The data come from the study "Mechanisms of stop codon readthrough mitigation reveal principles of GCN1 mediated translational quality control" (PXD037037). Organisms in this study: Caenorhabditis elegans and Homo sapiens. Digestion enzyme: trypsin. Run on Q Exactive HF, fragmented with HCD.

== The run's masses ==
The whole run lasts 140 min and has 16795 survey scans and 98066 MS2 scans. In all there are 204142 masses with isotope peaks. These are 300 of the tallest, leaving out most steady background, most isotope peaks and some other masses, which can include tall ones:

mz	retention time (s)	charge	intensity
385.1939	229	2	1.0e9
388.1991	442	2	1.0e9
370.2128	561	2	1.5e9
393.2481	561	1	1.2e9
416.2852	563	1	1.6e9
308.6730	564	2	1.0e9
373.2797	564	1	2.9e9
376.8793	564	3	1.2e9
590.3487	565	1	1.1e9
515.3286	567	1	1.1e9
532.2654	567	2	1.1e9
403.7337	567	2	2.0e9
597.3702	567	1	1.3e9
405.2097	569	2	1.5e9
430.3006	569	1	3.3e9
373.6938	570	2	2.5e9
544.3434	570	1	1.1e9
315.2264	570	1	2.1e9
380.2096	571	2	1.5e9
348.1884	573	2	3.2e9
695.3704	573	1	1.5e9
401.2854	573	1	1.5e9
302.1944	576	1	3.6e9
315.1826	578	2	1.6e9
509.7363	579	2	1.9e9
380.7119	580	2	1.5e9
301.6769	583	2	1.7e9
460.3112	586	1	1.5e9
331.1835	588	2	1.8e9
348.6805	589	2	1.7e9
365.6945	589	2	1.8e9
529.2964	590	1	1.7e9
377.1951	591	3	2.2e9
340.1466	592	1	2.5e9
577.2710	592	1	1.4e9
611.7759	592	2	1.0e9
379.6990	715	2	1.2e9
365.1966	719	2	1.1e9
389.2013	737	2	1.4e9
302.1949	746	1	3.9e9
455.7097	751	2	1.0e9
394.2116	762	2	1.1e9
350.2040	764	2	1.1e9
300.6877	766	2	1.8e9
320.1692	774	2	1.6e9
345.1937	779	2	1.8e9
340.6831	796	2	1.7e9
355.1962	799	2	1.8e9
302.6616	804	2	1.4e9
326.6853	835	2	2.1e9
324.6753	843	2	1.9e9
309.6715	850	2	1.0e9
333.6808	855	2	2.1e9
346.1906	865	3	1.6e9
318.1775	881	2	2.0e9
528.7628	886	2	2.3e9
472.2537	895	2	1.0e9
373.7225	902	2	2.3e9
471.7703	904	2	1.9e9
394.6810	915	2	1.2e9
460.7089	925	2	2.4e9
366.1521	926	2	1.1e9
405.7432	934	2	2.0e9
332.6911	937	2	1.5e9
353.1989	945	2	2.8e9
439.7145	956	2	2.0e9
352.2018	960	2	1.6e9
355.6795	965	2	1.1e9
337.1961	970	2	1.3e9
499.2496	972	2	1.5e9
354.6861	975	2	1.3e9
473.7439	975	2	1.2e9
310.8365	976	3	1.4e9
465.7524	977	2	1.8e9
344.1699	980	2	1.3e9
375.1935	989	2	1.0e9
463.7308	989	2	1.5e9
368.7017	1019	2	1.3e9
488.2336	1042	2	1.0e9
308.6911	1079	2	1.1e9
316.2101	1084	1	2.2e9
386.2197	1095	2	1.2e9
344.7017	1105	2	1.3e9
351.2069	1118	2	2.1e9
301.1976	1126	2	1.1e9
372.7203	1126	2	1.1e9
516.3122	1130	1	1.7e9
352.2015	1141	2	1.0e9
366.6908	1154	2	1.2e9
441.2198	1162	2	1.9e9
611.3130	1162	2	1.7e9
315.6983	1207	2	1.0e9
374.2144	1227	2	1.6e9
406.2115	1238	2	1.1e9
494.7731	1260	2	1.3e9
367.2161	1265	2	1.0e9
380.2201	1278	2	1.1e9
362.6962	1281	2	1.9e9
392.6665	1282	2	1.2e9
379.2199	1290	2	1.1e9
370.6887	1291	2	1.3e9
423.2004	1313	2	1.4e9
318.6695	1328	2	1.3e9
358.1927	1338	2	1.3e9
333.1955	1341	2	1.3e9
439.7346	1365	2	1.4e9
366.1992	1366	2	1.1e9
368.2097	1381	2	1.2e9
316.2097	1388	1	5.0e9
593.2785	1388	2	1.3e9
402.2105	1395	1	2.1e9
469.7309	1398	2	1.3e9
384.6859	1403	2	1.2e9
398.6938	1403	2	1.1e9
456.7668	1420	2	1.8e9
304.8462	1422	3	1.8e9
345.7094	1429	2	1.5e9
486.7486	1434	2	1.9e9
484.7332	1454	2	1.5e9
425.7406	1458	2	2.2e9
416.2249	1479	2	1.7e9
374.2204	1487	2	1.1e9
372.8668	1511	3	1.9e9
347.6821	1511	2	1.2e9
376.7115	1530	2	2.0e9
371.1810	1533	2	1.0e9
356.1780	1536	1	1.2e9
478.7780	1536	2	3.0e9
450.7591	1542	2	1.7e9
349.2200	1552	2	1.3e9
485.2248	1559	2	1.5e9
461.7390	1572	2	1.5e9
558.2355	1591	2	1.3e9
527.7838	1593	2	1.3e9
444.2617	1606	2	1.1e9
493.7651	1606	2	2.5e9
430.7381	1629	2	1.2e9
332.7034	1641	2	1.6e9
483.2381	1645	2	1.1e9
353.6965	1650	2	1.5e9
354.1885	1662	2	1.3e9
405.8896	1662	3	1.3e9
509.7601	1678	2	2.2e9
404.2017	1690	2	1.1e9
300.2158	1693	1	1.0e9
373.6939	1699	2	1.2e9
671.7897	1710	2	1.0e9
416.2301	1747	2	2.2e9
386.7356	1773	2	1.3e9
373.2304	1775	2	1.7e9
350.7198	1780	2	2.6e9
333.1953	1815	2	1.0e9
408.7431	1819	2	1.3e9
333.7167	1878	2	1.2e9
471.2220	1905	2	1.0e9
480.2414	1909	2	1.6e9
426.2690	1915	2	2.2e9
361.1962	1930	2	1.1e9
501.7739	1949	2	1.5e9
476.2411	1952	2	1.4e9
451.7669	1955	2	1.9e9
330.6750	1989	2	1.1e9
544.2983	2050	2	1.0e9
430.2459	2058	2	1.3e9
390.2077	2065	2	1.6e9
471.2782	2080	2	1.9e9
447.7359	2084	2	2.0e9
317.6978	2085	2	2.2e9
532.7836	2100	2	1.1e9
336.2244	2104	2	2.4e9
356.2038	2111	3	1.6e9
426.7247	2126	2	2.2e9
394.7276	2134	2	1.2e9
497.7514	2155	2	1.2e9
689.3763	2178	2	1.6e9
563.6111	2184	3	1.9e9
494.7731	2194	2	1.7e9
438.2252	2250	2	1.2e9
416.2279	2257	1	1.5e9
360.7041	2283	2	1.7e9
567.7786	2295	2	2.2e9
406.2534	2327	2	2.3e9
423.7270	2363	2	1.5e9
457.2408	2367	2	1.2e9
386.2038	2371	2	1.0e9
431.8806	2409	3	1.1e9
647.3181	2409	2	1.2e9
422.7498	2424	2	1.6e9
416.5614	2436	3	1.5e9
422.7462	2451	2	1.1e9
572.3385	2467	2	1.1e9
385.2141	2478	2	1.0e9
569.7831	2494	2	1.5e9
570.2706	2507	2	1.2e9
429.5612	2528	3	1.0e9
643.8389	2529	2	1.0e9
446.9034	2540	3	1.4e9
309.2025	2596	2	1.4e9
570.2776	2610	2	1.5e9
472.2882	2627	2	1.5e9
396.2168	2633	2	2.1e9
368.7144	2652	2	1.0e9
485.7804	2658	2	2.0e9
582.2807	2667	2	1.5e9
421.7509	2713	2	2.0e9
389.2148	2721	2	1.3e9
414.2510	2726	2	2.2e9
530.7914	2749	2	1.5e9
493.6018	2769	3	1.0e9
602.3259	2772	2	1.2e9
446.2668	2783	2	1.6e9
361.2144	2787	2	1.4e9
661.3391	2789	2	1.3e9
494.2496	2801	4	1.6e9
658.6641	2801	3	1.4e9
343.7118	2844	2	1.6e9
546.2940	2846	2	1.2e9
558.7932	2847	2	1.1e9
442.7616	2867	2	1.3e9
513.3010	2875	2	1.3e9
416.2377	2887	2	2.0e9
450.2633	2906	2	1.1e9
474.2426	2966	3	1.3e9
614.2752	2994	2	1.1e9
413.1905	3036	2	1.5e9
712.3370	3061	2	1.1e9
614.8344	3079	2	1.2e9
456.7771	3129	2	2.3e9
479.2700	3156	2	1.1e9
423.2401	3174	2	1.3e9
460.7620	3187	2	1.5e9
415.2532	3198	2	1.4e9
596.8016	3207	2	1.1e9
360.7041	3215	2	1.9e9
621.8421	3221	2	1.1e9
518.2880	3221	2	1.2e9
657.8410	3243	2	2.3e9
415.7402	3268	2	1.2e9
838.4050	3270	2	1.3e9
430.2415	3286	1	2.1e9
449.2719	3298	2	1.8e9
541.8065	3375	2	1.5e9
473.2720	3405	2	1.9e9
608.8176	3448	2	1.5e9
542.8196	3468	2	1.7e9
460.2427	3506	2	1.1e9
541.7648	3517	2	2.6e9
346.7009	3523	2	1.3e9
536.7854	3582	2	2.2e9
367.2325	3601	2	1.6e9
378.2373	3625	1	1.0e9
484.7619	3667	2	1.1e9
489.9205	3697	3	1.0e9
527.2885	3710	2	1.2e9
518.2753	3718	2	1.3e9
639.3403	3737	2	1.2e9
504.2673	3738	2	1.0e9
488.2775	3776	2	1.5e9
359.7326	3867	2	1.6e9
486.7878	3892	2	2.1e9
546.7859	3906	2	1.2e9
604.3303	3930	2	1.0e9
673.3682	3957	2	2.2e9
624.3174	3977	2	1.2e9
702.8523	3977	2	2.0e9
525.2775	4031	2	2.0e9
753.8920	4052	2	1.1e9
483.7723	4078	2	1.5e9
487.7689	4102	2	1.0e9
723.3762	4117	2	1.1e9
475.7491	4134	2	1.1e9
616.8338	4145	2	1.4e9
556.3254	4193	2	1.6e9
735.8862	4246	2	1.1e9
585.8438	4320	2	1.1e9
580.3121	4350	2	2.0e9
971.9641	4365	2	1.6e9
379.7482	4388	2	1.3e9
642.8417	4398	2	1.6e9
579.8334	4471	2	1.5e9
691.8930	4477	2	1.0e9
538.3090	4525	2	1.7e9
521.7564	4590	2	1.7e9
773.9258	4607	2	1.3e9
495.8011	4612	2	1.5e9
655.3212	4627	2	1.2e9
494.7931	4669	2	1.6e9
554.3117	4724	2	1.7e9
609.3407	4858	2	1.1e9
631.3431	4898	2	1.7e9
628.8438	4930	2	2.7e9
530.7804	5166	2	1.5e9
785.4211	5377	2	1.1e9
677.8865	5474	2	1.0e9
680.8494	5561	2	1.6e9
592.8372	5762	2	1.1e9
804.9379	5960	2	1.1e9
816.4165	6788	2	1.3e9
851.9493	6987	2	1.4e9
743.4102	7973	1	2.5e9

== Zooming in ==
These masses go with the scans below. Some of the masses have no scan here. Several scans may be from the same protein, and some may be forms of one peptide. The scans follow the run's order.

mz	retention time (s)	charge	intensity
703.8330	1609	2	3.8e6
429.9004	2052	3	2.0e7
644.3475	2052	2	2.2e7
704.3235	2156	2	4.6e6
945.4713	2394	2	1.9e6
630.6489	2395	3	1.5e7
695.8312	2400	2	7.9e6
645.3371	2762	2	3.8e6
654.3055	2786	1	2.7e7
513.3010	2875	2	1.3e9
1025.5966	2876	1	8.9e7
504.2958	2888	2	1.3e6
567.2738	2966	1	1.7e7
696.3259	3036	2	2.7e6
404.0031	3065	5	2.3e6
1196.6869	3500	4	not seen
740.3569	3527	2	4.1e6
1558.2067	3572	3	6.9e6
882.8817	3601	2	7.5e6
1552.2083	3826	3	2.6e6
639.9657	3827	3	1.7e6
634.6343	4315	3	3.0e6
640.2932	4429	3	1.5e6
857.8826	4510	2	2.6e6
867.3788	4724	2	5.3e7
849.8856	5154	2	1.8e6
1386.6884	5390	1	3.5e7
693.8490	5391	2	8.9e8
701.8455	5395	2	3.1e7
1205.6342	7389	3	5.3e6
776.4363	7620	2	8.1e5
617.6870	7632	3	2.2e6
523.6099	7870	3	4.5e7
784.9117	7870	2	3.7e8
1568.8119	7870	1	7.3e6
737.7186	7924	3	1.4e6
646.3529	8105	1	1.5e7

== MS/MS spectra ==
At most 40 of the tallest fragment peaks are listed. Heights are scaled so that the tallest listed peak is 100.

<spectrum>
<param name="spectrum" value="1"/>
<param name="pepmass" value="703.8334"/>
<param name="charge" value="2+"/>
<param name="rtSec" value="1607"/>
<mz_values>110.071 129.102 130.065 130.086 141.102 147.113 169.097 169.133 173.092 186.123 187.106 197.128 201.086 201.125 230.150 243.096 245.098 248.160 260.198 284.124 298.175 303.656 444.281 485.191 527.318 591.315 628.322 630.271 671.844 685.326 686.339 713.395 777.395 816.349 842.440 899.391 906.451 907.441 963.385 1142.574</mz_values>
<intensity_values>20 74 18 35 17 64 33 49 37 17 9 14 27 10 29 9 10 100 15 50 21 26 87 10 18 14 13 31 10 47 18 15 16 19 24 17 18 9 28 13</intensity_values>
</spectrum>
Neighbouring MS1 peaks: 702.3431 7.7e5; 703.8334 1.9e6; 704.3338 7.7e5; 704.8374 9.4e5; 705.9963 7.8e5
Candidate: AEDK(+57.02)EWM(+15.99)PVTK
Match confidence: 70%
Source protein: Small ribosomal subunit protein uS5 (RPS2, P15880, Homo sapiens), if the peptide is right
Identified fragments: 248.160 [y2] | 444.281 [y4] | 129.102 [y1-H2O] | 147.113 [y1] | 169.133 [PV-CO internal] | 173.092 [a2] | 130.086 [y1-NH3] | 630.271 [b5] | 230.150 [y2-H2O] | 963.385 [b7] | 201.086 [b2] | 842.440 [y7-CH4SO] | 298.175 [PVT internal] | 816.349 [b6] | 527.318 [y5-CH4SO] | 899.391 [b7-CH4SO] | 777.395 [y6] | 713.395 [y6-CH4SO] | 591.315 [y5] | 197.128 [PV internal] | 1142.574 [y9-CH4SO] | 201.125 [VT internal]

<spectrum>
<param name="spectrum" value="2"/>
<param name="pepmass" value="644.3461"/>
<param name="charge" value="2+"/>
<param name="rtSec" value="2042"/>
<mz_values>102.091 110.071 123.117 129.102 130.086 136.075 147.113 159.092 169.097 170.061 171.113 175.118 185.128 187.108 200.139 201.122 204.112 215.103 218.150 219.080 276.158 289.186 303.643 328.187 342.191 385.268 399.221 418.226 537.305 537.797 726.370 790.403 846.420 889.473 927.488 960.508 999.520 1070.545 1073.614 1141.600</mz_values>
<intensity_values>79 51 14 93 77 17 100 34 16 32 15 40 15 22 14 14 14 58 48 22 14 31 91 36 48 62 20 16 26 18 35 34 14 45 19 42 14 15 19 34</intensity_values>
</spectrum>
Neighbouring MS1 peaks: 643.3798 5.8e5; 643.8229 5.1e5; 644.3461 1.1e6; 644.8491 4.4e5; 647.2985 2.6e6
Candidate: VDLAVTRDEAAK
Match confidence: 99%
Source protein: RNA-binding protein 28 (RBM28, Q9NW13, Homo sapiens)
Identified fragments: 147.113 [y1] | 129.102 [y1-H2O] | 130.086 [y1-NH3] | 215.103 [b2] | 218.150 [y2] | 889.473 [y8] | 960.508 [y9] | 328.187 [b3] | 1141.600 [b11] | 790.403 [y7] | 289.186 [y3] | 537.305 [y10++] | 187.108 [a2] | 399.221 [b4] | 418.226 [y4] | 171.113 [AV internal] | 1070.545 [b10] | 185.128 [LA internal] | 200.139 [y2-H2O] | 201.122 [y2-NH3] | 999.520 [b9]

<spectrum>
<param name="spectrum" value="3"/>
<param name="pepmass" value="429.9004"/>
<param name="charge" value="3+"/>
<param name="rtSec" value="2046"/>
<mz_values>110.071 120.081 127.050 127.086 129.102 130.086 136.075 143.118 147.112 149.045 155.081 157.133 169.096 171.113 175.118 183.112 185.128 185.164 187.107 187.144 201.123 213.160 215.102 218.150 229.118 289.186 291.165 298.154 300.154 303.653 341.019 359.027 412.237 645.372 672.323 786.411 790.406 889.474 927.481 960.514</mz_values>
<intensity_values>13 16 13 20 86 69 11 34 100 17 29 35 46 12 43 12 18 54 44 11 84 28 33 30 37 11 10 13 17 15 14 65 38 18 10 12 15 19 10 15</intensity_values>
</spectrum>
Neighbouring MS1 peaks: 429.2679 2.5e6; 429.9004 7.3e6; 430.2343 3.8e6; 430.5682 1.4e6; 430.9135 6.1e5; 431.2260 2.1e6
Same neutral mass as scan 2, in a different charge state and at about the same time. Recurring here: scan 2's b2, y1, y2, y3, y7, y8 and y9.
Candidate: VDLAVTRDEAAK
Match confidence: 99%
Source protein: RNA-binding protein 28 (RBM28, Q9NW13, Homo sapiens)
Identified fragments: 147.112 [y1] | 129.102 [y1-H2O] | 201.123 [y2-NH3] | 130.086 [y1-NH3] | 187.107 [a2] | 215.102 [b2] | 218.150 [y2] | 889.474 [y8] | 300.154 [DLA internal] | 790.406 [y7] | 960.514 [y9] | 289.186 [y3]

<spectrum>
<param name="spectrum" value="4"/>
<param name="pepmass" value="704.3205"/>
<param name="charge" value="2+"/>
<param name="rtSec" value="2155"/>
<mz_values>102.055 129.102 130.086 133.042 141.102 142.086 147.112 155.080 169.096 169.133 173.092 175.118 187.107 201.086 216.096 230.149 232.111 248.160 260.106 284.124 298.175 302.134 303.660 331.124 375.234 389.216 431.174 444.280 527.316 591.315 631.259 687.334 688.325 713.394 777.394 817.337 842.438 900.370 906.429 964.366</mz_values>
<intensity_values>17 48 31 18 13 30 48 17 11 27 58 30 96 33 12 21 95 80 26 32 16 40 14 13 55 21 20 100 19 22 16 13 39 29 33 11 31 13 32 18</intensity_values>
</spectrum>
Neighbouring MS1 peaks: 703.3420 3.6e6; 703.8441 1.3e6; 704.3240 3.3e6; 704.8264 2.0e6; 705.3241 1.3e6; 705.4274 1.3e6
Candidate: AEDK(+58.01)EWM(+15.99)PVTK
Match confidence: 75%
Source protein: Small ribosomal subunit protein uS5 (RPS2, P15880, Homo sapiens), if the peptide is right
Identified fragments: 444.280 [y4] | 248.160 [y2] | 173.092 [a2] | 129.102 [y1-H2O] | 147.112 [y1] | 777.394 [y6] | 201.086 [b2] | 906.429 [y7] | 842.438 [y7-CH4SO] | 130.086 [y1-NH3] | 713.394 [y6-CH4SO] | 591.315 [y5] | 230.149 [y2-H2O] | 431.174 [EDK(+58.01) internal] | 527.316 [y5-CH4SO] | 964.366 [b7] | 102.055 [Imm-E] | 631.259 [b5] | 298.175 [PVT internal] | 900.370 [b7-CH4SO] | 817.337 [b6]

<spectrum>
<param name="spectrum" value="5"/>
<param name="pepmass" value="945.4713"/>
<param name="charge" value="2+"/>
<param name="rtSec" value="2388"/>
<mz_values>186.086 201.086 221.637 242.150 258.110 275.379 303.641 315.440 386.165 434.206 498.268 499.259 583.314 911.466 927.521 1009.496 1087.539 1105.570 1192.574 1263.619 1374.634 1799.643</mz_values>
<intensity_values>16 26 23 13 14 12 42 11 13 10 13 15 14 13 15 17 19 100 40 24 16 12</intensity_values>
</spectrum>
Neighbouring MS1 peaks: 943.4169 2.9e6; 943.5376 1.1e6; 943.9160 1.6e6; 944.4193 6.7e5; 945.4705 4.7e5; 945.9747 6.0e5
Candidate: AEGQLQASPPGAAEGHLEK
Match confidence: 99%
Source protein: Isoform 2 of NADH dehydrogenase [ubiquinone] flavoprotein 3, mitochondrial (NDUFV3, P56181-2, Homo sapiens)
Identified fragments: 1105.570 [y11] | 1192.574 [y12] | 201.086 [b2] | 1263.619 [y13] | 1087.539 [y11-H2O] | 186.086 [GQ internal] | 499.259 [b5] | 258.110 [b3] | 583.314 [y5] | 911.466 [y9] | 386.165 [b4] | 242.150 [QL internal]

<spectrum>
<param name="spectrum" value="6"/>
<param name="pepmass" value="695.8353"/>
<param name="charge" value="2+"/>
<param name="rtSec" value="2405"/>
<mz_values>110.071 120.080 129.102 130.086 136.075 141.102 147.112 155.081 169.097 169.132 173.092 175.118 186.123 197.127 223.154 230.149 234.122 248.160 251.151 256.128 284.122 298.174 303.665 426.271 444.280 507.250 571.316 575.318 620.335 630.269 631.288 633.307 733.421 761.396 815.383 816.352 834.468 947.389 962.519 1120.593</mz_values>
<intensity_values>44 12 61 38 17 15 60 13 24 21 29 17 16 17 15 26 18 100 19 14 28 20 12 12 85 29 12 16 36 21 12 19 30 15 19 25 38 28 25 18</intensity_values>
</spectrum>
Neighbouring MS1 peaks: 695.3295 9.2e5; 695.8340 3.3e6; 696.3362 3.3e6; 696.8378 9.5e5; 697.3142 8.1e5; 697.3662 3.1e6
Candidate: AEDK(+57.02)EWMPVTK
Match confidence: 45%
Other candidates: (+57.02)-AEDKEWMPVTK 25%
Source protein: Small ribosomal subunit protein uS5 (RPS2, P15880, Homo sapiens), if the peptide is right
Identified fragments (best match): 248.160 [y2] | 444.280 [y4] | 129.102 [y1-H2O] | 147.112 [y1] | 130.086 [y1-NH3] | 173.092 [a2] | 947.389 [b7] | 230.149 [y2-H2O] | 816.352 [b6] | 630.269 [b5] | 169.132 [PV-CO internal] | 298.174 [PVT internal] | 197.127 [PV internal] | 575.318 [y5] | 761.396 [y6] | 426.271 [y4-H2O]

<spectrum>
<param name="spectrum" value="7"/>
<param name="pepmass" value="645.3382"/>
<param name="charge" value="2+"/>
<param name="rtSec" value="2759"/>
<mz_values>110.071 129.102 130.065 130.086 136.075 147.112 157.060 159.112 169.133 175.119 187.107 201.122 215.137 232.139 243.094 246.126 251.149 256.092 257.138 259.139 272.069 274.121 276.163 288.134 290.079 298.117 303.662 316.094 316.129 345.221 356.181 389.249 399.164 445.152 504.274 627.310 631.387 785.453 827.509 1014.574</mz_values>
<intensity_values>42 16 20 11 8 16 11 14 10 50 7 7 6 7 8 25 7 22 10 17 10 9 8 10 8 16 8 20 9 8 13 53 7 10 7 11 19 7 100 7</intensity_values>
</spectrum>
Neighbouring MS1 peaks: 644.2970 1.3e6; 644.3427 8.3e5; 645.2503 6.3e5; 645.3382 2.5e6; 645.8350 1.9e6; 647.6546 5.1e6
Candidate: EWM(+15.99)PVTK(+57.02)LGR
Match confidence: 75%
Source protein: Small ribosomal subunit protein uS5 (RPS2, P15880, Homo sapiens), if the peptide is right
Identified fragments: 827.509 [y7] | 175.119 [y1] | 631.387 [y5] | 298.117 [b2-H2O] | 445.152 [b3-H2O] | 288.134 [a2] | 316.129 [b2] | 345.221 [y3] | 399.164 [b3-CH4SO] | 232.139 [y2]

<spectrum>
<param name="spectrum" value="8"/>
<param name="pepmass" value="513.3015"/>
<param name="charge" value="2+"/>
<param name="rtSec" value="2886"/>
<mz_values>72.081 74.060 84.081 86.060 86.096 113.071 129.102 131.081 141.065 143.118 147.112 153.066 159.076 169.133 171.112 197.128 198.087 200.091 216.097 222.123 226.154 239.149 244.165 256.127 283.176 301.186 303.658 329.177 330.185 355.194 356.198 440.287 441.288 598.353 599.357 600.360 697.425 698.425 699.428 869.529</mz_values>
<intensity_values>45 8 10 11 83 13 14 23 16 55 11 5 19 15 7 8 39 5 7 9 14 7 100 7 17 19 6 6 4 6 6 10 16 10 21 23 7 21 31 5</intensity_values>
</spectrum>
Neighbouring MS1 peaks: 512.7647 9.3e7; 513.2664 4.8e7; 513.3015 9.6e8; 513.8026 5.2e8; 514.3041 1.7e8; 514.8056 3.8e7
Candidate: GTGIVSAPVPK
Match confidence: 99%
Source protein: Small ribosomal subunit protein uS5 (RPS2, P15880, Homo sapiens) (or a close relative)
Identified fragments: 244.165 [y2] | 86.096 [Imm-L/I] | 143.118 [GI-CO internal] | 72.081 [Imm-V] | 198.087 [b3-H2O] | 131.081 [a2] | 159.076 [b2] | 301.186 [a4] | 141.065 [b2-H2O] | 169.133 [PV-CO internal] | 129.102 [y1-H2O] | 226.154 [y2-H2O] | 147.112 [y1] | 598.353 [y6] | 440.287 [y4] | 84.081 [Imm-K-NH3] | 74.060 [Imm-T] | 197.128 [PV internal] | 697.425 [y7] | 171.112 [GI internal] | 216.097 [b3] | 256.127 [SAP internal] | 355.194 [VSAP internal] | 329.177 [b4]

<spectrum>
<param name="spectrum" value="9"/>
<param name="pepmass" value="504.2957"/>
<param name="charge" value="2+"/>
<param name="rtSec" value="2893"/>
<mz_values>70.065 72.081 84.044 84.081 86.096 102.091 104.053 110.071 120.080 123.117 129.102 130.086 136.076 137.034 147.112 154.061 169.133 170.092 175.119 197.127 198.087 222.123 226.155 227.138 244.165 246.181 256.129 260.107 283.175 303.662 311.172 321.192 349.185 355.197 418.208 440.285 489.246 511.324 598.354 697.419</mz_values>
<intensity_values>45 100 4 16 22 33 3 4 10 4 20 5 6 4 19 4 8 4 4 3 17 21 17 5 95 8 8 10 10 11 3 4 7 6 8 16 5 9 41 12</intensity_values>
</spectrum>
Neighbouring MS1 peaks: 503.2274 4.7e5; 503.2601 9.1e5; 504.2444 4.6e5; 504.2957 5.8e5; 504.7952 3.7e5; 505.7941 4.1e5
Relative to scan 8, the neutral mass is about 18.01 Da lighter. Shared peaks include scan 8's y1, y2, y4, y6 and y7. Moved by the same mass: scan 8's b3 to 198.087, b4 to 311.172.
Candidate: GT(-18.01)GIVSAPVPK
Match confidence: 85%
Source protein: Small ribosomal subunit protein uS5 (RPS2, P15880, Homo sapiens) (or a close relative)
Identified fragments: 72.081 [Imm-V] | 244.165 [y2] | 70.065 [Imm-P] | 598.354 [y6] | 86.096 [Imm-L/I] | 129.102 [y1-H2O] | 147.112 [y1] | 226.155 [y2-H2O] | 198.087 [b3] | 84.081 [Imm-K-NH3] | 440.285 [y4] | 697.419 [y7] | 283.175 [a4] | 511.324 [y5] | 169.133 [PV-CO internal] | 256.129 [SAP internal] | 355.197 [VSAP internal] | 227.138 [y2-NH3] | 130.086 [y1-NH3] | 170.092 [a3] | 311.172 [b4] | 197.127 [PV internal]

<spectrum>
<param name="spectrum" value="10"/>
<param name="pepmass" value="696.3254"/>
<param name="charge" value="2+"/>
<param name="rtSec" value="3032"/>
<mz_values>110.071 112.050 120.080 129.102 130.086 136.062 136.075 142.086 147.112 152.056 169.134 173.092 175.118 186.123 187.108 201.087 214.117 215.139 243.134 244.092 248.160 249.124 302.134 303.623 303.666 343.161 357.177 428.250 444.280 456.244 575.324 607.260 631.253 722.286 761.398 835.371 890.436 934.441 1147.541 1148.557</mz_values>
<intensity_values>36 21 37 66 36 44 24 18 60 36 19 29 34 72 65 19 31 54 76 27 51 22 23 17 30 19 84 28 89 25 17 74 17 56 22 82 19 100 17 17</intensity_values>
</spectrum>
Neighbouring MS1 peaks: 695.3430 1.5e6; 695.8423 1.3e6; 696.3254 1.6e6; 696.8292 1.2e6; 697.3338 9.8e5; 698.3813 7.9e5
Candidate: AEDK(+58.01)EWMPVTK
Match confidence: 75%
Source protein: Small ribosomal subunit protein uS5 (RPS2, P15880, Homo sapiens), if the peptide is right
Identified fragments: 444.280 [y4] | 129.102 [y1-H2O] | 147.112 [y1] | 248.160 [y2] | 130.086 [y1-NH3] | 173.092 [a2] | 761.398 [y6] | 201.087 [b2] | 890.436 [y7] | 575.324 [y5] | 631.253 [b5]

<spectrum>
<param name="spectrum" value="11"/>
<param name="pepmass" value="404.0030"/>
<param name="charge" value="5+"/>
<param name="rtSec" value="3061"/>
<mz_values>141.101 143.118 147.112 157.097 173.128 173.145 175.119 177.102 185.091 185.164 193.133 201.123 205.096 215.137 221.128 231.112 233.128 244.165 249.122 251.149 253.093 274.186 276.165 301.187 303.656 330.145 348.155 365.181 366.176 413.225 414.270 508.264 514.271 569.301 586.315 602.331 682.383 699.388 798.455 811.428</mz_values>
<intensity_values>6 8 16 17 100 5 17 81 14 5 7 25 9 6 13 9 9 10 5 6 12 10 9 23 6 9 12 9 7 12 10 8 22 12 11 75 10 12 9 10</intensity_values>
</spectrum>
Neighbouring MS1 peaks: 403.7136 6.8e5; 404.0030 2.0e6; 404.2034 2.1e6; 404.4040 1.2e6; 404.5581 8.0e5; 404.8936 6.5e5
Candidate: SPYQEFTDHLVK(+57.02)THTR
Match confidence: 75%
Source protein: Small ribosomal subunit protein uS5 (RPS2, P15880, Homo sapiens), if the peptide is right
Identified fragments: 514.271 [y4] | 157.097 [a2] | 175.119 [y1] | 185.091 [b2] | 413.225 [y3] | 699.388 [y5] | 348.155 [b3] | 330.145 [b3-H2O] | 798.455 [y6] | 276.165 [y2] | 366.176 [DHL internal]

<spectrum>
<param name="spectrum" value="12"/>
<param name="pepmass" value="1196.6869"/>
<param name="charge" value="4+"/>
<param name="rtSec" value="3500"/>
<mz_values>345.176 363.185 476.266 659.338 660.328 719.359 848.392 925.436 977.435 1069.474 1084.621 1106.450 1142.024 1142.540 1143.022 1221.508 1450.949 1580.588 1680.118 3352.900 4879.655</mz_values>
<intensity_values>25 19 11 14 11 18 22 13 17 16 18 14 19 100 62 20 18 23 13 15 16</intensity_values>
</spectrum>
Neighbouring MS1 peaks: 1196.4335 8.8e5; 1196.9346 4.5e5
Candidate: KGREEEDMEEEENDDDDDDDDEEDGVFDDEDEEEENIESK with an M+2 precursor
Match confidence: 55%
Source protein: RNA-binding protein 28 (RBM28, Q9NW13, Homo sapiens), if the peptide is right
Identified fragments: 345.176 [y3-H2O] | 1580.588 [y13] | 848.392 [y7] | 1221.508 [y10] | 363.185 [y3] | 719.359 [y6] | 977.435 [y8] | 476.266 [y4]

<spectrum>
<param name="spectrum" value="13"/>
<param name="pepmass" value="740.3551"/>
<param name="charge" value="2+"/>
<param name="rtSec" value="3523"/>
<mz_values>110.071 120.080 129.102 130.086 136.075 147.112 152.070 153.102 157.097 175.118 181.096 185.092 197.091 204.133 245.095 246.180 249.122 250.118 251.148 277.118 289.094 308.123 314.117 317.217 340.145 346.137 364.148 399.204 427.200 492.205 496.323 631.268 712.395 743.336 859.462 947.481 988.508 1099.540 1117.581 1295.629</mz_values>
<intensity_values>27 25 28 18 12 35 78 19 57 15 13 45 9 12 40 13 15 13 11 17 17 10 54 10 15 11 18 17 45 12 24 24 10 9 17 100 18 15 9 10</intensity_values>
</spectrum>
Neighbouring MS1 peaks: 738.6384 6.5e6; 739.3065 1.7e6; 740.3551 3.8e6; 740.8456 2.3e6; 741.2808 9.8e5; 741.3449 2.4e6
Candidate: not identified

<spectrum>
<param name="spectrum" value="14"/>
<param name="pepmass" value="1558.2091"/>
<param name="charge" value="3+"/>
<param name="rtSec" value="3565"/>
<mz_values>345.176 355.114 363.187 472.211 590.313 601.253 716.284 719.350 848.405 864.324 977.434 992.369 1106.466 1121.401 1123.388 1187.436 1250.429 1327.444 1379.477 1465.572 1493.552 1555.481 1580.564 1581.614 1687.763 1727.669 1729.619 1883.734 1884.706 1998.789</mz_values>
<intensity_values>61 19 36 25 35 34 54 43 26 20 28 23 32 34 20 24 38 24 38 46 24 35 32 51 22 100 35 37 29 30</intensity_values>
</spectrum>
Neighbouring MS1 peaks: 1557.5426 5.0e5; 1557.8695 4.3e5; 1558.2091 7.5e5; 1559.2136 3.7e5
Candidate: GREEEDM(+15.99)EEEENDDDDDDDDEEDGVFDDEDEEEENIESK with an M+3 precursor
Match confidence: 80%
Other candidates: GREEEDM(+15.99)EEEEN(+0.98)DDDDDDDDEEDGVFDDEDEEEENIESK with an M+2 precursor 10%
Source protein: RNA-binding protein 28 (RBM28, Q9NW13, Homo sapiens)
Identified fragments (best match): 1727.669 [y14] | 345.176 [y3-H2O] | 716.284 [b6] | 1465.572 [y12] | 719.350 [y6] | 1250.429 [b10] | 1379.477 [b11] | 1883.734 [y16] | 363.187 [y3] | 590.313 [y5] | 601.253 [b5] | 1121.401 [b9] | 1580.564 [y27-NH3++] | 1106.466 [y9] | 1998.789 [y17] | 977.434 [y8] | 848.405 [y7] | 472.211 [b4] | 1493.552 [b12] | 992.369 [b8] | 864.324 [y14++]

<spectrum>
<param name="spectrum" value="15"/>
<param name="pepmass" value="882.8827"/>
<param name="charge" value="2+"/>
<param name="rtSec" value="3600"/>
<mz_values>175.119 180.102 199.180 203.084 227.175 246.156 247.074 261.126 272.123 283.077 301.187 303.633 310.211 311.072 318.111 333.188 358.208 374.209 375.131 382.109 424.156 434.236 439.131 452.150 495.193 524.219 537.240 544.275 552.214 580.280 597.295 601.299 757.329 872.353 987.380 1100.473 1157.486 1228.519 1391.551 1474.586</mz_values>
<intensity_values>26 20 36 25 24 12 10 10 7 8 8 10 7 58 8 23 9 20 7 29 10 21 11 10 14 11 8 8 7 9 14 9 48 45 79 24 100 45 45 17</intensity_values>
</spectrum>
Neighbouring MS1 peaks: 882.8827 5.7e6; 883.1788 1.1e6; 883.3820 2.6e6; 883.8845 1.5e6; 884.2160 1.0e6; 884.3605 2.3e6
Candidate: LLM(+15.99)M(+31.99)AGIDDC(+57.02)YTSAR
Match confidence: 90%
Source protein: Small ribosomal subunit protein uS5 (RPS2, P15880, Homo sapiens)
Identified fragments: 1157.486 [y10] | 987.380 [y8] | 311.072 [M(+15.99)M(+31.99) internal] | 757.329 [y6] | 872.353 [y7] | 1391.551 [y12] | 1228.519 [y11] | 199.180 [a2] | 382.109 [M(+15.99)M(+31.99)A internal] | 175.119 [y1] | 1100.473 [y9] | 227.175 [b2] | 333.188 [y3] | 434.236 [y4] | 374.209 [b3] | 1474.586 [y13-CH4SO] | 597.295 [y5] | 495.193 [LM(+15.99)M(+31.99)A internal] | 246.156 [y2] | 439.131 [M(+15.99)M(+31.99)AG internal] | 424.156 [LM(+15.99)M(+31.99) internal] | 261.126 [LM(+15.99) internal] | 601.299 [b6-CH4SO] | 283.077 [M(+15.99)M(+31.99)-CO internal] | 544.275 [b5-CH4SO] | 537.240 [b4] | 310.211 [b3-CH4SO]

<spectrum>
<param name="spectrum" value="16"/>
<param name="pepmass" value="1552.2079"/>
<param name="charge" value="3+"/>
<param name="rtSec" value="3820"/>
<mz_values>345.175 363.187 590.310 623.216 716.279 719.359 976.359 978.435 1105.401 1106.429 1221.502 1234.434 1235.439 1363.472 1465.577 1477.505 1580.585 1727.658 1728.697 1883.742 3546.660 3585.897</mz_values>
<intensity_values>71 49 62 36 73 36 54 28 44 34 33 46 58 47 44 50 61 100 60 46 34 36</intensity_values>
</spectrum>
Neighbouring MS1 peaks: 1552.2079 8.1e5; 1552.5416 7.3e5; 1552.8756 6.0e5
Candidate: GREEEDMEEEENDDDDDDDDEEDGVFDDEDEEEENIESK with an M+1 precursor
Match confidence: 80%
Other candidates: GREEEDMEEEEN(+0.98)DDDDDDDDEEDGVFDDEDEEEENIESK 10%
Source protein: RNA-binding protein 28 (RBM28, Q9NW13, Homo sapiens)
Identified fragments (best match): 1727.658 [y14] | 716.279 [b6] | 345.175 [y3-H2O] | 590.310 [y5] | 1580.585 [y13] | 1235.439 [y21-NH3++] | 976.359 [b8] | 1477.505 [b12] | 363.187 [y3] | 1363.472 [b11] | 1234.434 [b10] | 1883.742 [y16] | 1465.577 [y12] | 1105.401 [b9] | 719.359 [y6] | 1221.502 [y10]

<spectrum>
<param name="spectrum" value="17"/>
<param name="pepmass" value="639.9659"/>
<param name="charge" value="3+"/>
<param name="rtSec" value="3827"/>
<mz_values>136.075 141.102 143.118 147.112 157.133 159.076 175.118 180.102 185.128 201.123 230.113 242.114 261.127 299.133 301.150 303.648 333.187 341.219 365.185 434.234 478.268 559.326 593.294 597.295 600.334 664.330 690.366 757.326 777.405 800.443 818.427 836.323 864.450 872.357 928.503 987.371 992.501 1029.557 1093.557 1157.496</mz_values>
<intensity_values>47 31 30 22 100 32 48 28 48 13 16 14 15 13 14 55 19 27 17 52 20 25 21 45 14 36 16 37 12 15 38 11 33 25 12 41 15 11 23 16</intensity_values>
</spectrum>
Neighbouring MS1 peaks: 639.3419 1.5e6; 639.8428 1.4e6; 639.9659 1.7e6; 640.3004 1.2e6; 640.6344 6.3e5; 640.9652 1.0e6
Relative to scan 15, the neutral mass is about 153.13 Da heavier. Recurring here: that scan's y1, y3, y4, y5, y6, y7, y8 and y10. Moved by the same mass: scan 15's b4 to 690.366 (b5 here).
Candidate: K(+57.02)LLM(+15.99)MAGIDDC(+57.02)YTSAR
Match confidence: 60%
Other candidates: (+57.02)-KLLM(+15.99)MAGIDDC(+57.02)YTSAR 15%
Source protein: Small ribosomal subunit protein uS5 (RPS2, P15880, Homo sapiens), if the peptide is right
Identified fragments (best match): 434.234 [y4] | 175.118 [y1] | 136.075 [Imm-Y] | 597.295 [y5] | 987.371 [y8] | 818.427 [b7] | 757.326 [y6] | 141.102 [b2-H2O++] | 872.357 [y7] | 559.326 [b4] | 333.187 [y3] | 690.366 [b5] | 1157.496 [y10]

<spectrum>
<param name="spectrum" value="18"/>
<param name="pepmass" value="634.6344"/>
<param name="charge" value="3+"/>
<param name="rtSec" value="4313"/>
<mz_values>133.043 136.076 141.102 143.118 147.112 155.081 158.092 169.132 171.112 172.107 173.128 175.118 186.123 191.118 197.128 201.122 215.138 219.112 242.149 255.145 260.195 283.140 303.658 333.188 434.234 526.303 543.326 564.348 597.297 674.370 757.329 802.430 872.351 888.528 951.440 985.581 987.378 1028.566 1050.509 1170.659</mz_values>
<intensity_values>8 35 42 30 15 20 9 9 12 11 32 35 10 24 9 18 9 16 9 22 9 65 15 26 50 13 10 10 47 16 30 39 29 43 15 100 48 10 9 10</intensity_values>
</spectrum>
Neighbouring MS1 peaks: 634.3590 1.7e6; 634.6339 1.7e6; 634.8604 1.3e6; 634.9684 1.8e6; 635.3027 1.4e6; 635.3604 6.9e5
Relative to scan 15, the neutral mass is about 137.13 Da heavier. The peaks in common include that scan's y1, y3, y4, y5, y6, y7 and y8. Moved by the same mass: scan 15's b4 to 674.370 (b5 here).
Candidate: K(+57.02)LLMMAGIDDC(+57.02)YTSAR
Match confidence: 70%
Other candidates: (+57.02)-KLLMMAGIDDC(+57.02)YTSAR 20%
Source protein: Small ribosomal subunit protein uS5 (RPS2, P15880, Homo sapiens)
Identified fragments (best match): 434.234 [y4] | 987.378 [y8] | 597.297 [y5] | 141.102 [b2-H2O++] | 802.430 [b7] | 136.076 [Imm-Y] | 175.118 [y1] | 143.118 [GI-CO internal] | 757.329 [y6] | 872.351 [y7] | 333.188 [y3] | 674.370 [b5] | 951.440 [precursor++] | 526.303 [b4-NH3] | 171.112 [GI internal] | 543.326 [b4] | 242.149 [AGI internal] | 158.092 [y1-NH3] | 133.043 [Imm-C(cam)]

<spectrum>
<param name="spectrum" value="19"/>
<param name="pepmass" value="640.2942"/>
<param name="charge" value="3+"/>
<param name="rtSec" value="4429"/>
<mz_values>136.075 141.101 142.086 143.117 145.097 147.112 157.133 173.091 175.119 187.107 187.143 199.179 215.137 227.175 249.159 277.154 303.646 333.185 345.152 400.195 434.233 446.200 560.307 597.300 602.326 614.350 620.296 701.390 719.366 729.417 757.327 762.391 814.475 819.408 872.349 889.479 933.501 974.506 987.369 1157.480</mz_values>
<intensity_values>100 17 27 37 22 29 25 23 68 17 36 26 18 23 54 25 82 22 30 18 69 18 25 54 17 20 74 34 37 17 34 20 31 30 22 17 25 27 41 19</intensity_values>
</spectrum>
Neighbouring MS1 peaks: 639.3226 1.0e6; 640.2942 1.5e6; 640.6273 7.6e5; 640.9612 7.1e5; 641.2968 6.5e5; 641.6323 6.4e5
Relative to scan 15, this peptide measures about 154.11 Da heavier. Shared peaks include scan 15's y1, y3, y4, y5, y6, y7, y8 and y10.
Candidate: K(+58.01)LLM(+15.99)MAGIDDC(+57.02)YTSAR
Match confidence: 70%
Source protein: Small ribosomal subunit protein uS5 (RPS2, P15880, Homo sapiens), if the peptide is right
Identified fragments: 136.075 [Imm-Y] | 434.233 [y4] | 175.119 [y1] | 597.300 [y5] | 987.369 [y8] | 757.327 [y6] | 819.408 [b7] | 142.086 [b2-NH3++] | 560.307 [b4] | 872.349 [y7] | 333.185 [y3] | 762.391 [b6] | 1157.480 [y10]

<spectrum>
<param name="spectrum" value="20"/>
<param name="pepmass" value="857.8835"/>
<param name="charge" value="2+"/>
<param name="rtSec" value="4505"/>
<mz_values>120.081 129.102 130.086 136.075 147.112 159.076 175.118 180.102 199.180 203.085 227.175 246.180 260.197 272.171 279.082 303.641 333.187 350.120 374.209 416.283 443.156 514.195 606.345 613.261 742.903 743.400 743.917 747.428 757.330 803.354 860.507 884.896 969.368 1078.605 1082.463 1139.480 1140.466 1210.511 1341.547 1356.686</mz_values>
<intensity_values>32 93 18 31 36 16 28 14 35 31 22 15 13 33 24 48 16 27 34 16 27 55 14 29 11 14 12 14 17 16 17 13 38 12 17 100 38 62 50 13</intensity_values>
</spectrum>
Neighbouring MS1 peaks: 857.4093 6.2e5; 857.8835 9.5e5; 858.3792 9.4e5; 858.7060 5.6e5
Candidate: LLM(+15.99)MAGID(-18.01)DC(+57.02)YTSAR
Match confidence: 45%
Other candidates: LLM(+15.99)MAGIDD(-18.01)C(+57.02)YTSAR 45%
Source protein: Small ribosomal subunit protein uS5 (RPS2, P15880, Homo sapiens)
Identified fragments (best match): 1139.480 [y10] | 1210.511 [y11] | 1341.547 [y12] | 969.368 [y8] | 199.180 [a2] | 374.209 [b3] | 136.075 [Imm-Y] | 175.118 [y1] | 350.120 [M(+15.99)MA internal] | 227.175 [b2] | 757.330 [y6] | 1082.463 [y9] | 333.187 [y3]

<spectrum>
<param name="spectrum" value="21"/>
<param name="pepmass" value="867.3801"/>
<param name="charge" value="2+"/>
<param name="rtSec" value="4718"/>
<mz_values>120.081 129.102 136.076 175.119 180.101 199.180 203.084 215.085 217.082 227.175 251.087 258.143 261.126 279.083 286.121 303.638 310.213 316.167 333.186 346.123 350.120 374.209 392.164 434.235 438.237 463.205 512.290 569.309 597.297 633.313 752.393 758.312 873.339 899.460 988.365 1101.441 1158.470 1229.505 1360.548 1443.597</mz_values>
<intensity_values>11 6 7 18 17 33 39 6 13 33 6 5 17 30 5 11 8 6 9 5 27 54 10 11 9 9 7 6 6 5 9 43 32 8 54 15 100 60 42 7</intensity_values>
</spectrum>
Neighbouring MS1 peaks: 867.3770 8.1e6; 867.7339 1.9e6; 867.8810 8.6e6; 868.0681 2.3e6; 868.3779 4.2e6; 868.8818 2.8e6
Candidate: none found

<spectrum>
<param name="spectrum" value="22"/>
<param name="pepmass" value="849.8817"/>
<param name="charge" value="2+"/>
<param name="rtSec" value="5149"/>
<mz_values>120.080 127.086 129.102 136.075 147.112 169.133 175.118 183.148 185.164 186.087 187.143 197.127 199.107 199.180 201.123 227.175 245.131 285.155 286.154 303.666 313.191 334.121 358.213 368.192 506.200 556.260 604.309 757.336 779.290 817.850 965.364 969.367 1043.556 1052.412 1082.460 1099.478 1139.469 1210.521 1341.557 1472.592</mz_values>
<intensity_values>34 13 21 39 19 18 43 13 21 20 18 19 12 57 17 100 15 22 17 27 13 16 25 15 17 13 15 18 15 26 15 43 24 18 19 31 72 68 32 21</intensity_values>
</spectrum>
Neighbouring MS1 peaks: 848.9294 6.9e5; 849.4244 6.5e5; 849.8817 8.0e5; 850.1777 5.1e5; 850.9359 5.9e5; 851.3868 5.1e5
Candidate: LLMMAGID(-18.01)DC(+57.02)YTSAR
Match confidence: 45%
Other candidates: LLMMAGIDD(-18.01)C(+57.02)YTSAR 45%
Source protein: Small ribosomal subunit protein uS5 (RPS2, P15880, Homo sapiens)
Identified fragments (best match): 227.175 [b2] | 1139.469 [y10] | 1210.521 [y11] | 199.180 [a2] | 969.367 [y8] | 175.118 [y1] | 136.075 [Imm-Y] | 1341.557 [y12] | 358.213 [b3] | 1472.592 [y13] | 1082.460 [y9] | 757.336 [y6] | 245.131 [LM internal]

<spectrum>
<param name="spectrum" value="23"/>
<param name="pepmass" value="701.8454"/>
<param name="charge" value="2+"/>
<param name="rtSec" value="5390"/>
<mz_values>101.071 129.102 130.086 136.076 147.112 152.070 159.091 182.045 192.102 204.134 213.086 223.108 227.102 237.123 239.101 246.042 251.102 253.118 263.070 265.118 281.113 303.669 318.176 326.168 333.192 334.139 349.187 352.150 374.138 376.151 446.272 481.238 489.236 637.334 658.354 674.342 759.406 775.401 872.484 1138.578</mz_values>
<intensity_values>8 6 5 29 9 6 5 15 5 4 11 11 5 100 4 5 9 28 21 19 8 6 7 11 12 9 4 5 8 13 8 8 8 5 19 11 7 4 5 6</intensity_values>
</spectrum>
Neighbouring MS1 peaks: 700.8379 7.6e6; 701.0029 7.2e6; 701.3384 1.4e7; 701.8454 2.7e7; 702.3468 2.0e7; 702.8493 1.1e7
Candidate: no reliable match

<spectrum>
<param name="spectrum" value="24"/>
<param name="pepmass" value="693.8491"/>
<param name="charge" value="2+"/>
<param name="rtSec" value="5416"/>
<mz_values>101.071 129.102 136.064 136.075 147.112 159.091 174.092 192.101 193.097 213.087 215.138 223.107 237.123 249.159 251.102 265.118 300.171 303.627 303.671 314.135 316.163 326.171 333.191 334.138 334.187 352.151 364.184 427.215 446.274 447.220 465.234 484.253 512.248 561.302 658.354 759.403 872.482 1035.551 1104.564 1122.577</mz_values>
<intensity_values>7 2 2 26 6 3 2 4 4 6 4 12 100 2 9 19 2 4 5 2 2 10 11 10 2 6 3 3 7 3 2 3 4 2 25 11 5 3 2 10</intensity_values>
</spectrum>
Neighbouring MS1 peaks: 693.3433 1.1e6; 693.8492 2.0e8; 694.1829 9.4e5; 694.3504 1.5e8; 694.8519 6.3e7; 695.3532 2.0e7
Candidate: TYSYLTPDLWK
Match confidence: 99%
Source protein: Small ribosomal subunit protein uS5 (RPS2, P15880, Homo sapiens) (or a close relative)
Identified fragments: 237.123 [a2] | 136.075 [Imm-Y] | 658.354 [y5] | 265.118 [b2] | 223.107 [YS-CO internal] | 333.191 [y2] | 759.403 [y6] | 334.138 [b3-H2O] | 326.171 [PDL internal] | 1122.577 [y9] | 251.102 [YS internal] | 446.274 [y3] | 147.112 [y1] | 352.151 [b3] | 213.087 [PD internal] | 872.482 [y7] | 512.248 [PDLW internal] | 215.138 [LT internal] | 427.215 [LTPD internal] | 159.091 [Imm-W] | 1035.551 [y8] | 364.184 [SYL internal] | 1104.564 [y9-H2O] | 300.171 [LW internal] | 314.135 [TPD internal] | 316.163 [y2-NH3] | 561.302 [y4] | 465.234 [SYLT internal] | 129.102 [y1-H2O]

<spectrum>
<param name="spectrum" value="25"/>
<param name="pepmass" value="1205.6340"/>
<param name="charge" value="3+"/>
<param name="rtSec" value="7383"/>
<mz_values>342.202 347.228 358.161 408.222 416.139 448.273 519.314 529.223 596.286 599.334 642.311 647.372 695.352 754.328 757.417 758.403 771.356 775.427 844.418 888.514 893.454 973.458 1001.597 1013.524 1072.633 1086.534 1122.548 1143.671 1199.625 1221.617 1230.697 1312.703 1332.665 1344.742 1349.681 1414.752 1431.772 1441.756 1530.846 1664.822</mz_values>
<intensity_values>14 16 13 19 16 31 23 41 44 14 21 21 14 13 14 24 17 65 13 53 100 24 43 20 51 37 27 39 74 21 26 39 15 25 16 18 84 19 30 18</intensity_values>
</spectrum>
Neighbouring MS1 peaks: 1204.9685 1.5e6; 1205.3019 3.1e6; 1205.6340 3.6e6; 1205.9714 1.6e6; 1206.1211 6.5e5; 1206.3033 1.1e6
Candidate: no reliable match

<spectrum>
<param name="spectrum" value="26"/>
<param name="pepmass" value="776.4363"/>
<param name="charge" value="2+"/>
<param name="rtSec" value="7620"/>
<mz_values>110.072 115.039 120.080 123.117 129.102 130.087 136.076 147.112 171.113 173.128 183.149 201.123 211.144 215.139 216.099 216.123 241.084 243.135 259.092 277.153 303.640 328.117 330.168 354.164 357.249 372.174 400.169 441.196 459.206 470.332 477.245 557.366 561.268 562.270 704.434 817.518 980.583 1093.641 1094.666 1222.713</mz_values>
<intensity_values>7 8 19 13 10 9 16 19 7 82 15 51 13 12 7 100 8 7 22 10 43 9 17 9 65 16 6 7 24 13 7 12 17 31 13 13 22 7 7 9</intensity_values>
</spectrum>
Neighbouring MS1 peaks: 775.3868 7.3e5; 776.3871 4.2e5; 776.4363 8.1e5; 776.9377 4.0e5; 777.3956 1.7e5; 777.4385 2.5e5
Candidate: SLEEIYLFSLPIK
Match confidence: 99%
Source protein: Small ribosomal subunit protein uS5 (RPS2, P15880, Homo sapiens)
Identified fragments: 173.128 [a2] | 357.249 [y3] | 201.123 [b2] | 459.206 [b4] | 980.583 [y8] | 259.092 [EE internal] | 120.080 [Imm-F] | 147.112 [y1] | 330.168 [b3] | 372.174 [LEE internal] | 136.076 [Imm-Y] | 183.149 [LP-CO internal] | 704.434 [y6] | 470.332 [y4] | 817.518 [y7] | 211.144 [LP internal] | 557.366 [y5] | 215.139 [LE-CO internal] | 277.153 [IY internal] | 129.102 [y1-H2O] | 1222.713 [y10] | 130.087 [y1-NH3] | 354.164 [LEE-H2O internal] | 241.084 [EE-H2O internal] | 441.196 [b4-H2O] | 243.135 [LE internal]

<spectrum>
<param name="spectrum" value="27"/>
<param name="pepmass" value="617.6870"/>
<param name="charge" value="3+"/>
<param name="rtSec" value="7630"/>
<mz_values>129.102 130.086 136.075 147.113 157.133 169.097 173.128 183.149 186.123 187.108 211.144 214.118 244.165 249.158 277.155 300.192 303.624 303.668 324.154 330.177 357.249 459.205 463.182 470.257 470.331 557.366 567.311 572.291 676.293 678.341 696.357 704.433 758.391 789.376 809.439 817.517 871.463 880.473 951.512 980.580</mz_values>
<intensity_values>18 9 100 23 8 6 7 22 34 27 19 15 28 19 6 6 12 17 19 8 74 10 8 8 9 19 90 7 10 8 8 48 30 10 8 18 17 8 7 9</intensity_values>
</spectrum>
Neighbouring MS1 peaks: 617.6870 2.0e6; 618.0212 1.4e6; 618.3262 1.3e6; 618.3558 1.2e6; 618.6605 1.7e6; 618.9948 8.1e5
Compared with scan 26, this peptide measures about 299.18 Da heavier. The peaks in common include scan 26's y1, y3, y4, y5, y6, y7 and y8. Shifted by that mass: scan 26's b4 to 758.391 (b6 here).
Candidate: IK(+58.01)SLEEIYLFSLPIK
Match confidence: 75%
Source protein: Small ribosomal subunit protein uS5 (RPS2, P15880, Homo sapiens), if the peptide is right
Identified fragments: 136.075 [Imm-Y] | 357.249 [y3] | 704.433 [y6] | 758.391 [b6] | 147.113 [y1] | 183.149 [LP-CO internal] | 557.366 [y5] | 211.144 [LP internal] | 249.158 [IY-CO internal] | 817.517 [y7] | 129.102 [y1-H2O] | 459.205 [SLEE internal] | 130.086 [y1-NH3] | 980.580 [y8] | 470.331 [y4] | 277.155 [IY internal] | 300.192 [b2]

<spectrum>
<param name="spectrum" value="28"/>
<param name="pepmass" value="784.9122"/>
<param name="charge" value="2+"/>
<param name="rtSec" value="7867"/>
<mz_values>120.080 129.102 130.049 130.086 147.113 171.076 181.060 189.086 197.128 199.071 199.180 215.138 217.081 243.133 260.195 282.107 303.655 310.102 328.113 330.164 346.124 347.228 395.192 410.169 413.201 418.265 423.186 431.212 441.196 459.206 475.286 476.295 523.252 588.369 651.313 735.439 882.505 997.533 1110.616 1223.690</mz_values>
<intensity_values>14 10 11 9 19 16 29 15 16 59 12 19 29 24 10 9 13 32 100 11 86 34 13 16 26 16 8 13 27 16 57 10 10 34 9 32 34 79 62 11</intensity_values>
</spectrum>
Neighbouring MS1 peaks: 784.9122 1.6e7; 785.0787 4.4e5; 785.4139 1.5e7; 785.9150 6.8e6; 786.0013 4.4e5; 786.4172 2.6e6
Candidate: ESEIIDFFLGASLK
Match confidence: 99%
Source protein: Small ribosomal subunit protein uS5 (RPS2, P15880, Homo sapiens)
Identified fragments: 328.113 [b3-H2O] | 346.124 [b3] | 997.533 [y9] | 1110.616 [y10] | 199.071 [b2-H2O] | 475.286 [y5] | 347.228 [y3] | 882.505 [y8] | 588.369 [y6] | 735.439 [y7] | 217.081 [b2] | 441.196 [b4-H2O] | 243.133 [EI internal] | 147.113 [y1] | 215.138 [EI-CO internal] | 418.265 [y4] | 410.169 [DFF internal] | 459.206 [b4] | 189.086 [a2] | 120.080 [Imm-F] | 431.212 [a4] | 1223.690 [y11] | 330.164 [SEI internal] | 129.102 [y1-H2O] | 523.252 [IDFF internal] | 260.195 [y2] | 130.086 [y1-NH3]

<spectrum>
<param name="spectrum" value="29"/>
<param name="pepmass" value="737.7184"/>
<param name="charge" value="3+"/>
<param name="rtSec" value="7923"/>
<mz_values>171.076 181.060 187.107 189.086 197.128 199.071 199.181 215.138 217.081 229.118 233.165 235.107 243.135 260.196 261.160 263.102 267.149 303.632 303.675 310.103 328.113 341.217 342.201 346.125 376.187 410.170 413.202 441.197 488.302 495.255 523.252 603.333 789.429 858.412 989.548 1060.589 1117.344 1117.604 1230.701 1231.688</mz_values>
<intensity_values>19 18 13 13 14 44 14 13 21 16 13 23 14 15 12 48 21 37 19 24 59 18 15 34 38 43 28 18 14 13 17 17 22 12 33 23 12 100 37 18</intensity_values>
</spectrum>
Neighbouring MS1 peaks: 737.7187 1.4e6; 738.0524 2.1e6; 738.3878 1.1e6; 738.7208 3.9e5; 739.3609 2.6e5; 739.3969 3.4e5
Against scan 28, the neutral mass is about 642.32 Da heavier. Recurring here: that scan's b2, b3 and y2. Moved by the same mass: that scan's y1 to 789.429 (y6 here), y3 to 989.548 (y8 here), y4 to 1060.589 (y9 here), y5 to 1117.604 (y10 here), y6 to 1230.701 (y11 here).
Candidate: ESEIIDFFLGASLK(+58.01)DEVLK
Match confidence: 75%
Source protein: Small ribosomal subunit protein uS5 (RPS2, P15880, Homo sapiens), if the peptide is right
Identified fragments: 1117.604 [y10] | 328.113 [b3-H2O] | 263.102 [DF internal] | 199.071 [b2-H2O] | 410.170 [DFF internal] | 376.187 [IDF internal] | 1230.701 [y11] | 346.125 [b3] | 989.548 [y8] | 235.107 [DF-CO internal] | 1060.589 [y9] | 789.429 [y6] | 217.081 [b2] | 441.197 [b4-H2O] | 523.252 [IDFF internal] | 603.333 [y5] | 229.118 [ID internal] | 260.196 [y2] | 342.201 [IID internal] | 488.302 [y4] | 243.135 [EI internal] | 215.138 [EI-CO internal] | 189.086 [a2] | 233.165 [FL-CO internal] | 261.160 [FL internal]

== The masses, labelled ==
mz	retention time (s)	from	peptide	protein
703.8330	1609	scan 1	AEDK(+57.02)EWM(+15.99)PVTK (uncertain)	RPS2, if the peptide is right
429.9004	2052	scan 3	VDLAVTRDEAAK	RBM28
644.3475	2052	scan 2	VDLAVTRDEAAK	RBM28
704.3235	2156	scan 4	AEDK(+58.01)EWM(+15.99)PVTK (uncertain)	RPS2, if the peptide is right
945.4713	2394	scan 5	AEGQLQASPPGAAEGHLEK	NDUFV3
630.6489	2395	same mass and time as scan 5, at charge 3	AEGQLQASPPGAAEGHLEK	NDUFV3
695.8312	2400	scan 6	AEDK(+57.02)EWMPVTK (only a guess)	RPS2, if the peptide is right
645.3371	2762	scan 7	EWM(+15.99)PVTK(+57.02)LGR (uncertain)	RPS2, if the peptide is right
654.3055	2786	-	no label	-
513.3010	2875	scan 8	GTGIVSAPVPK	RPS2 (or a close relative)
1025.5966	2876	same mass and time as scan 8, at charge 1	GTGIVSAPVPK	RPS2 (or a close relative)
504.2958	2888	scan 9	GT(-18.01)GIVSAPVPK	RPS2 (or a close relative)
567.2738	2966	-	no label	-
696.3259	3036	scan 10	AEDK(+58.01)EWMPVTK (uncertain)	RPS2, if the peptide is right
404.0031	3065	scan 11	SPYQEFTDHLVK(+57.02)THTR (uncertain)	RPS2, if the peptide is right
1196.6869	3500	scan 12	KGREEEDMEEEENDDDDDDDDEEDGVFDDEDEEEENIESK with an M+2 precursor (uncertain)	RBM28, if the peptide is right
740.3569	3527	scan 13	no label	-
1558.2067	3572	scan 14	GREEEDM(+15.99)EEEENDDDDDDDDEEDGVFDDEDEEEENIESK with an M+3 precursor (uncertain)	RBM28
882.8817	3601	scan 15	LLM(+15.99)M(+31.99)AGIDDC(+57.02)YTSAR	RPS2
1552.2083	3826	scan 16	GREEEDMEEEENDDDDDDDDEEDGVFDDEDEEEENIESK with an M+1 precursor (uncertain)	RBM28
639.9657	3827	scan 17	K(+57.02)LLM(+15.99)MAGIDDC(+57.02)YTSAR (uncertain)	RPS2, if the peptide is right
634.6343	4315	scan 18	K(+57.02)LLMMAGIDDC(+57.02)YTSAR (site uncertain)	RPS2
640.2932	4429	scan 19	K(+58.01)LLM(+15.99)MAGIDDC(+57.02)YTSAR (uncertain)	RPS2, if the peptide is right
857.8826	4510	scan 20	LLM(+15.99)MAGID(-18.01)DC(+57.02)YTSAR (site uncertain)	RPS2
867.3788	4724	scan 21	no label	-
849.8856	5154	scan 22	LLMMAGID(-18.01)DC(+57.02)YTSAR (site uncertain)	RPS2
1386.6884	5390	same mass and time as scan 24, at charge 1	TYSYLTPDLWK	RPS2 (or a close relative)
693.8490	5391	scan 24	TYSYLTPDLWK	RPS2 (or a close relative)
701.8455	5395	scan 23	no label	-
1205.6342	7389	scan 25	no label	-
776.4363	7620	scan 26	SLEEIYLFSLPIK	RPS2
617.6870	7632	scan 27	IK(+58.01)SLEEIYLFSLPIK (uncertain)	RPS2, if the peptide is right
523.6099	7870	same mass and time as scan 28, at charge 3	ESEIIDFFLGASLK	RPS2
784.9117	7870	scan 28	ESEIIDFFLGASLK	RPS2
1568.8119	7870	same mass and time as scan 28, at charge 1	ESEIIDFFLGASLK	RPS2
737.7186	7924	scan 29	ESEIIDFFLGASLK(+58.01)DEVLK (uncertain)	RPS2, if the peptide is right
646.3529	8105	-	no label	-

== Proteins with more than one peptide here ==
- Scans 2, 3, 14 and 16: 2 peptides of RNA-binding protein 28 (RBM28, Q9NW13, Homo sapiens). These scans cover residues 222-260 and 414-425 of its 759 residues. Scan 12 may belong here too.
- Scans 8, 9, 15, 18, 20, 22, 24, 26 and 28: 6 peptides of Small ribosomal subunit protein uS5 (RPS2, P15880, Homo sapiens). These scans cover residues 77-103, 201-227 and 247-257 of its 293 residues. 2 of the peptides could also come from a close relative. Scans 1, 4, 6, 7, 10, 11, 17, 19, 27 and 29 may belong here too.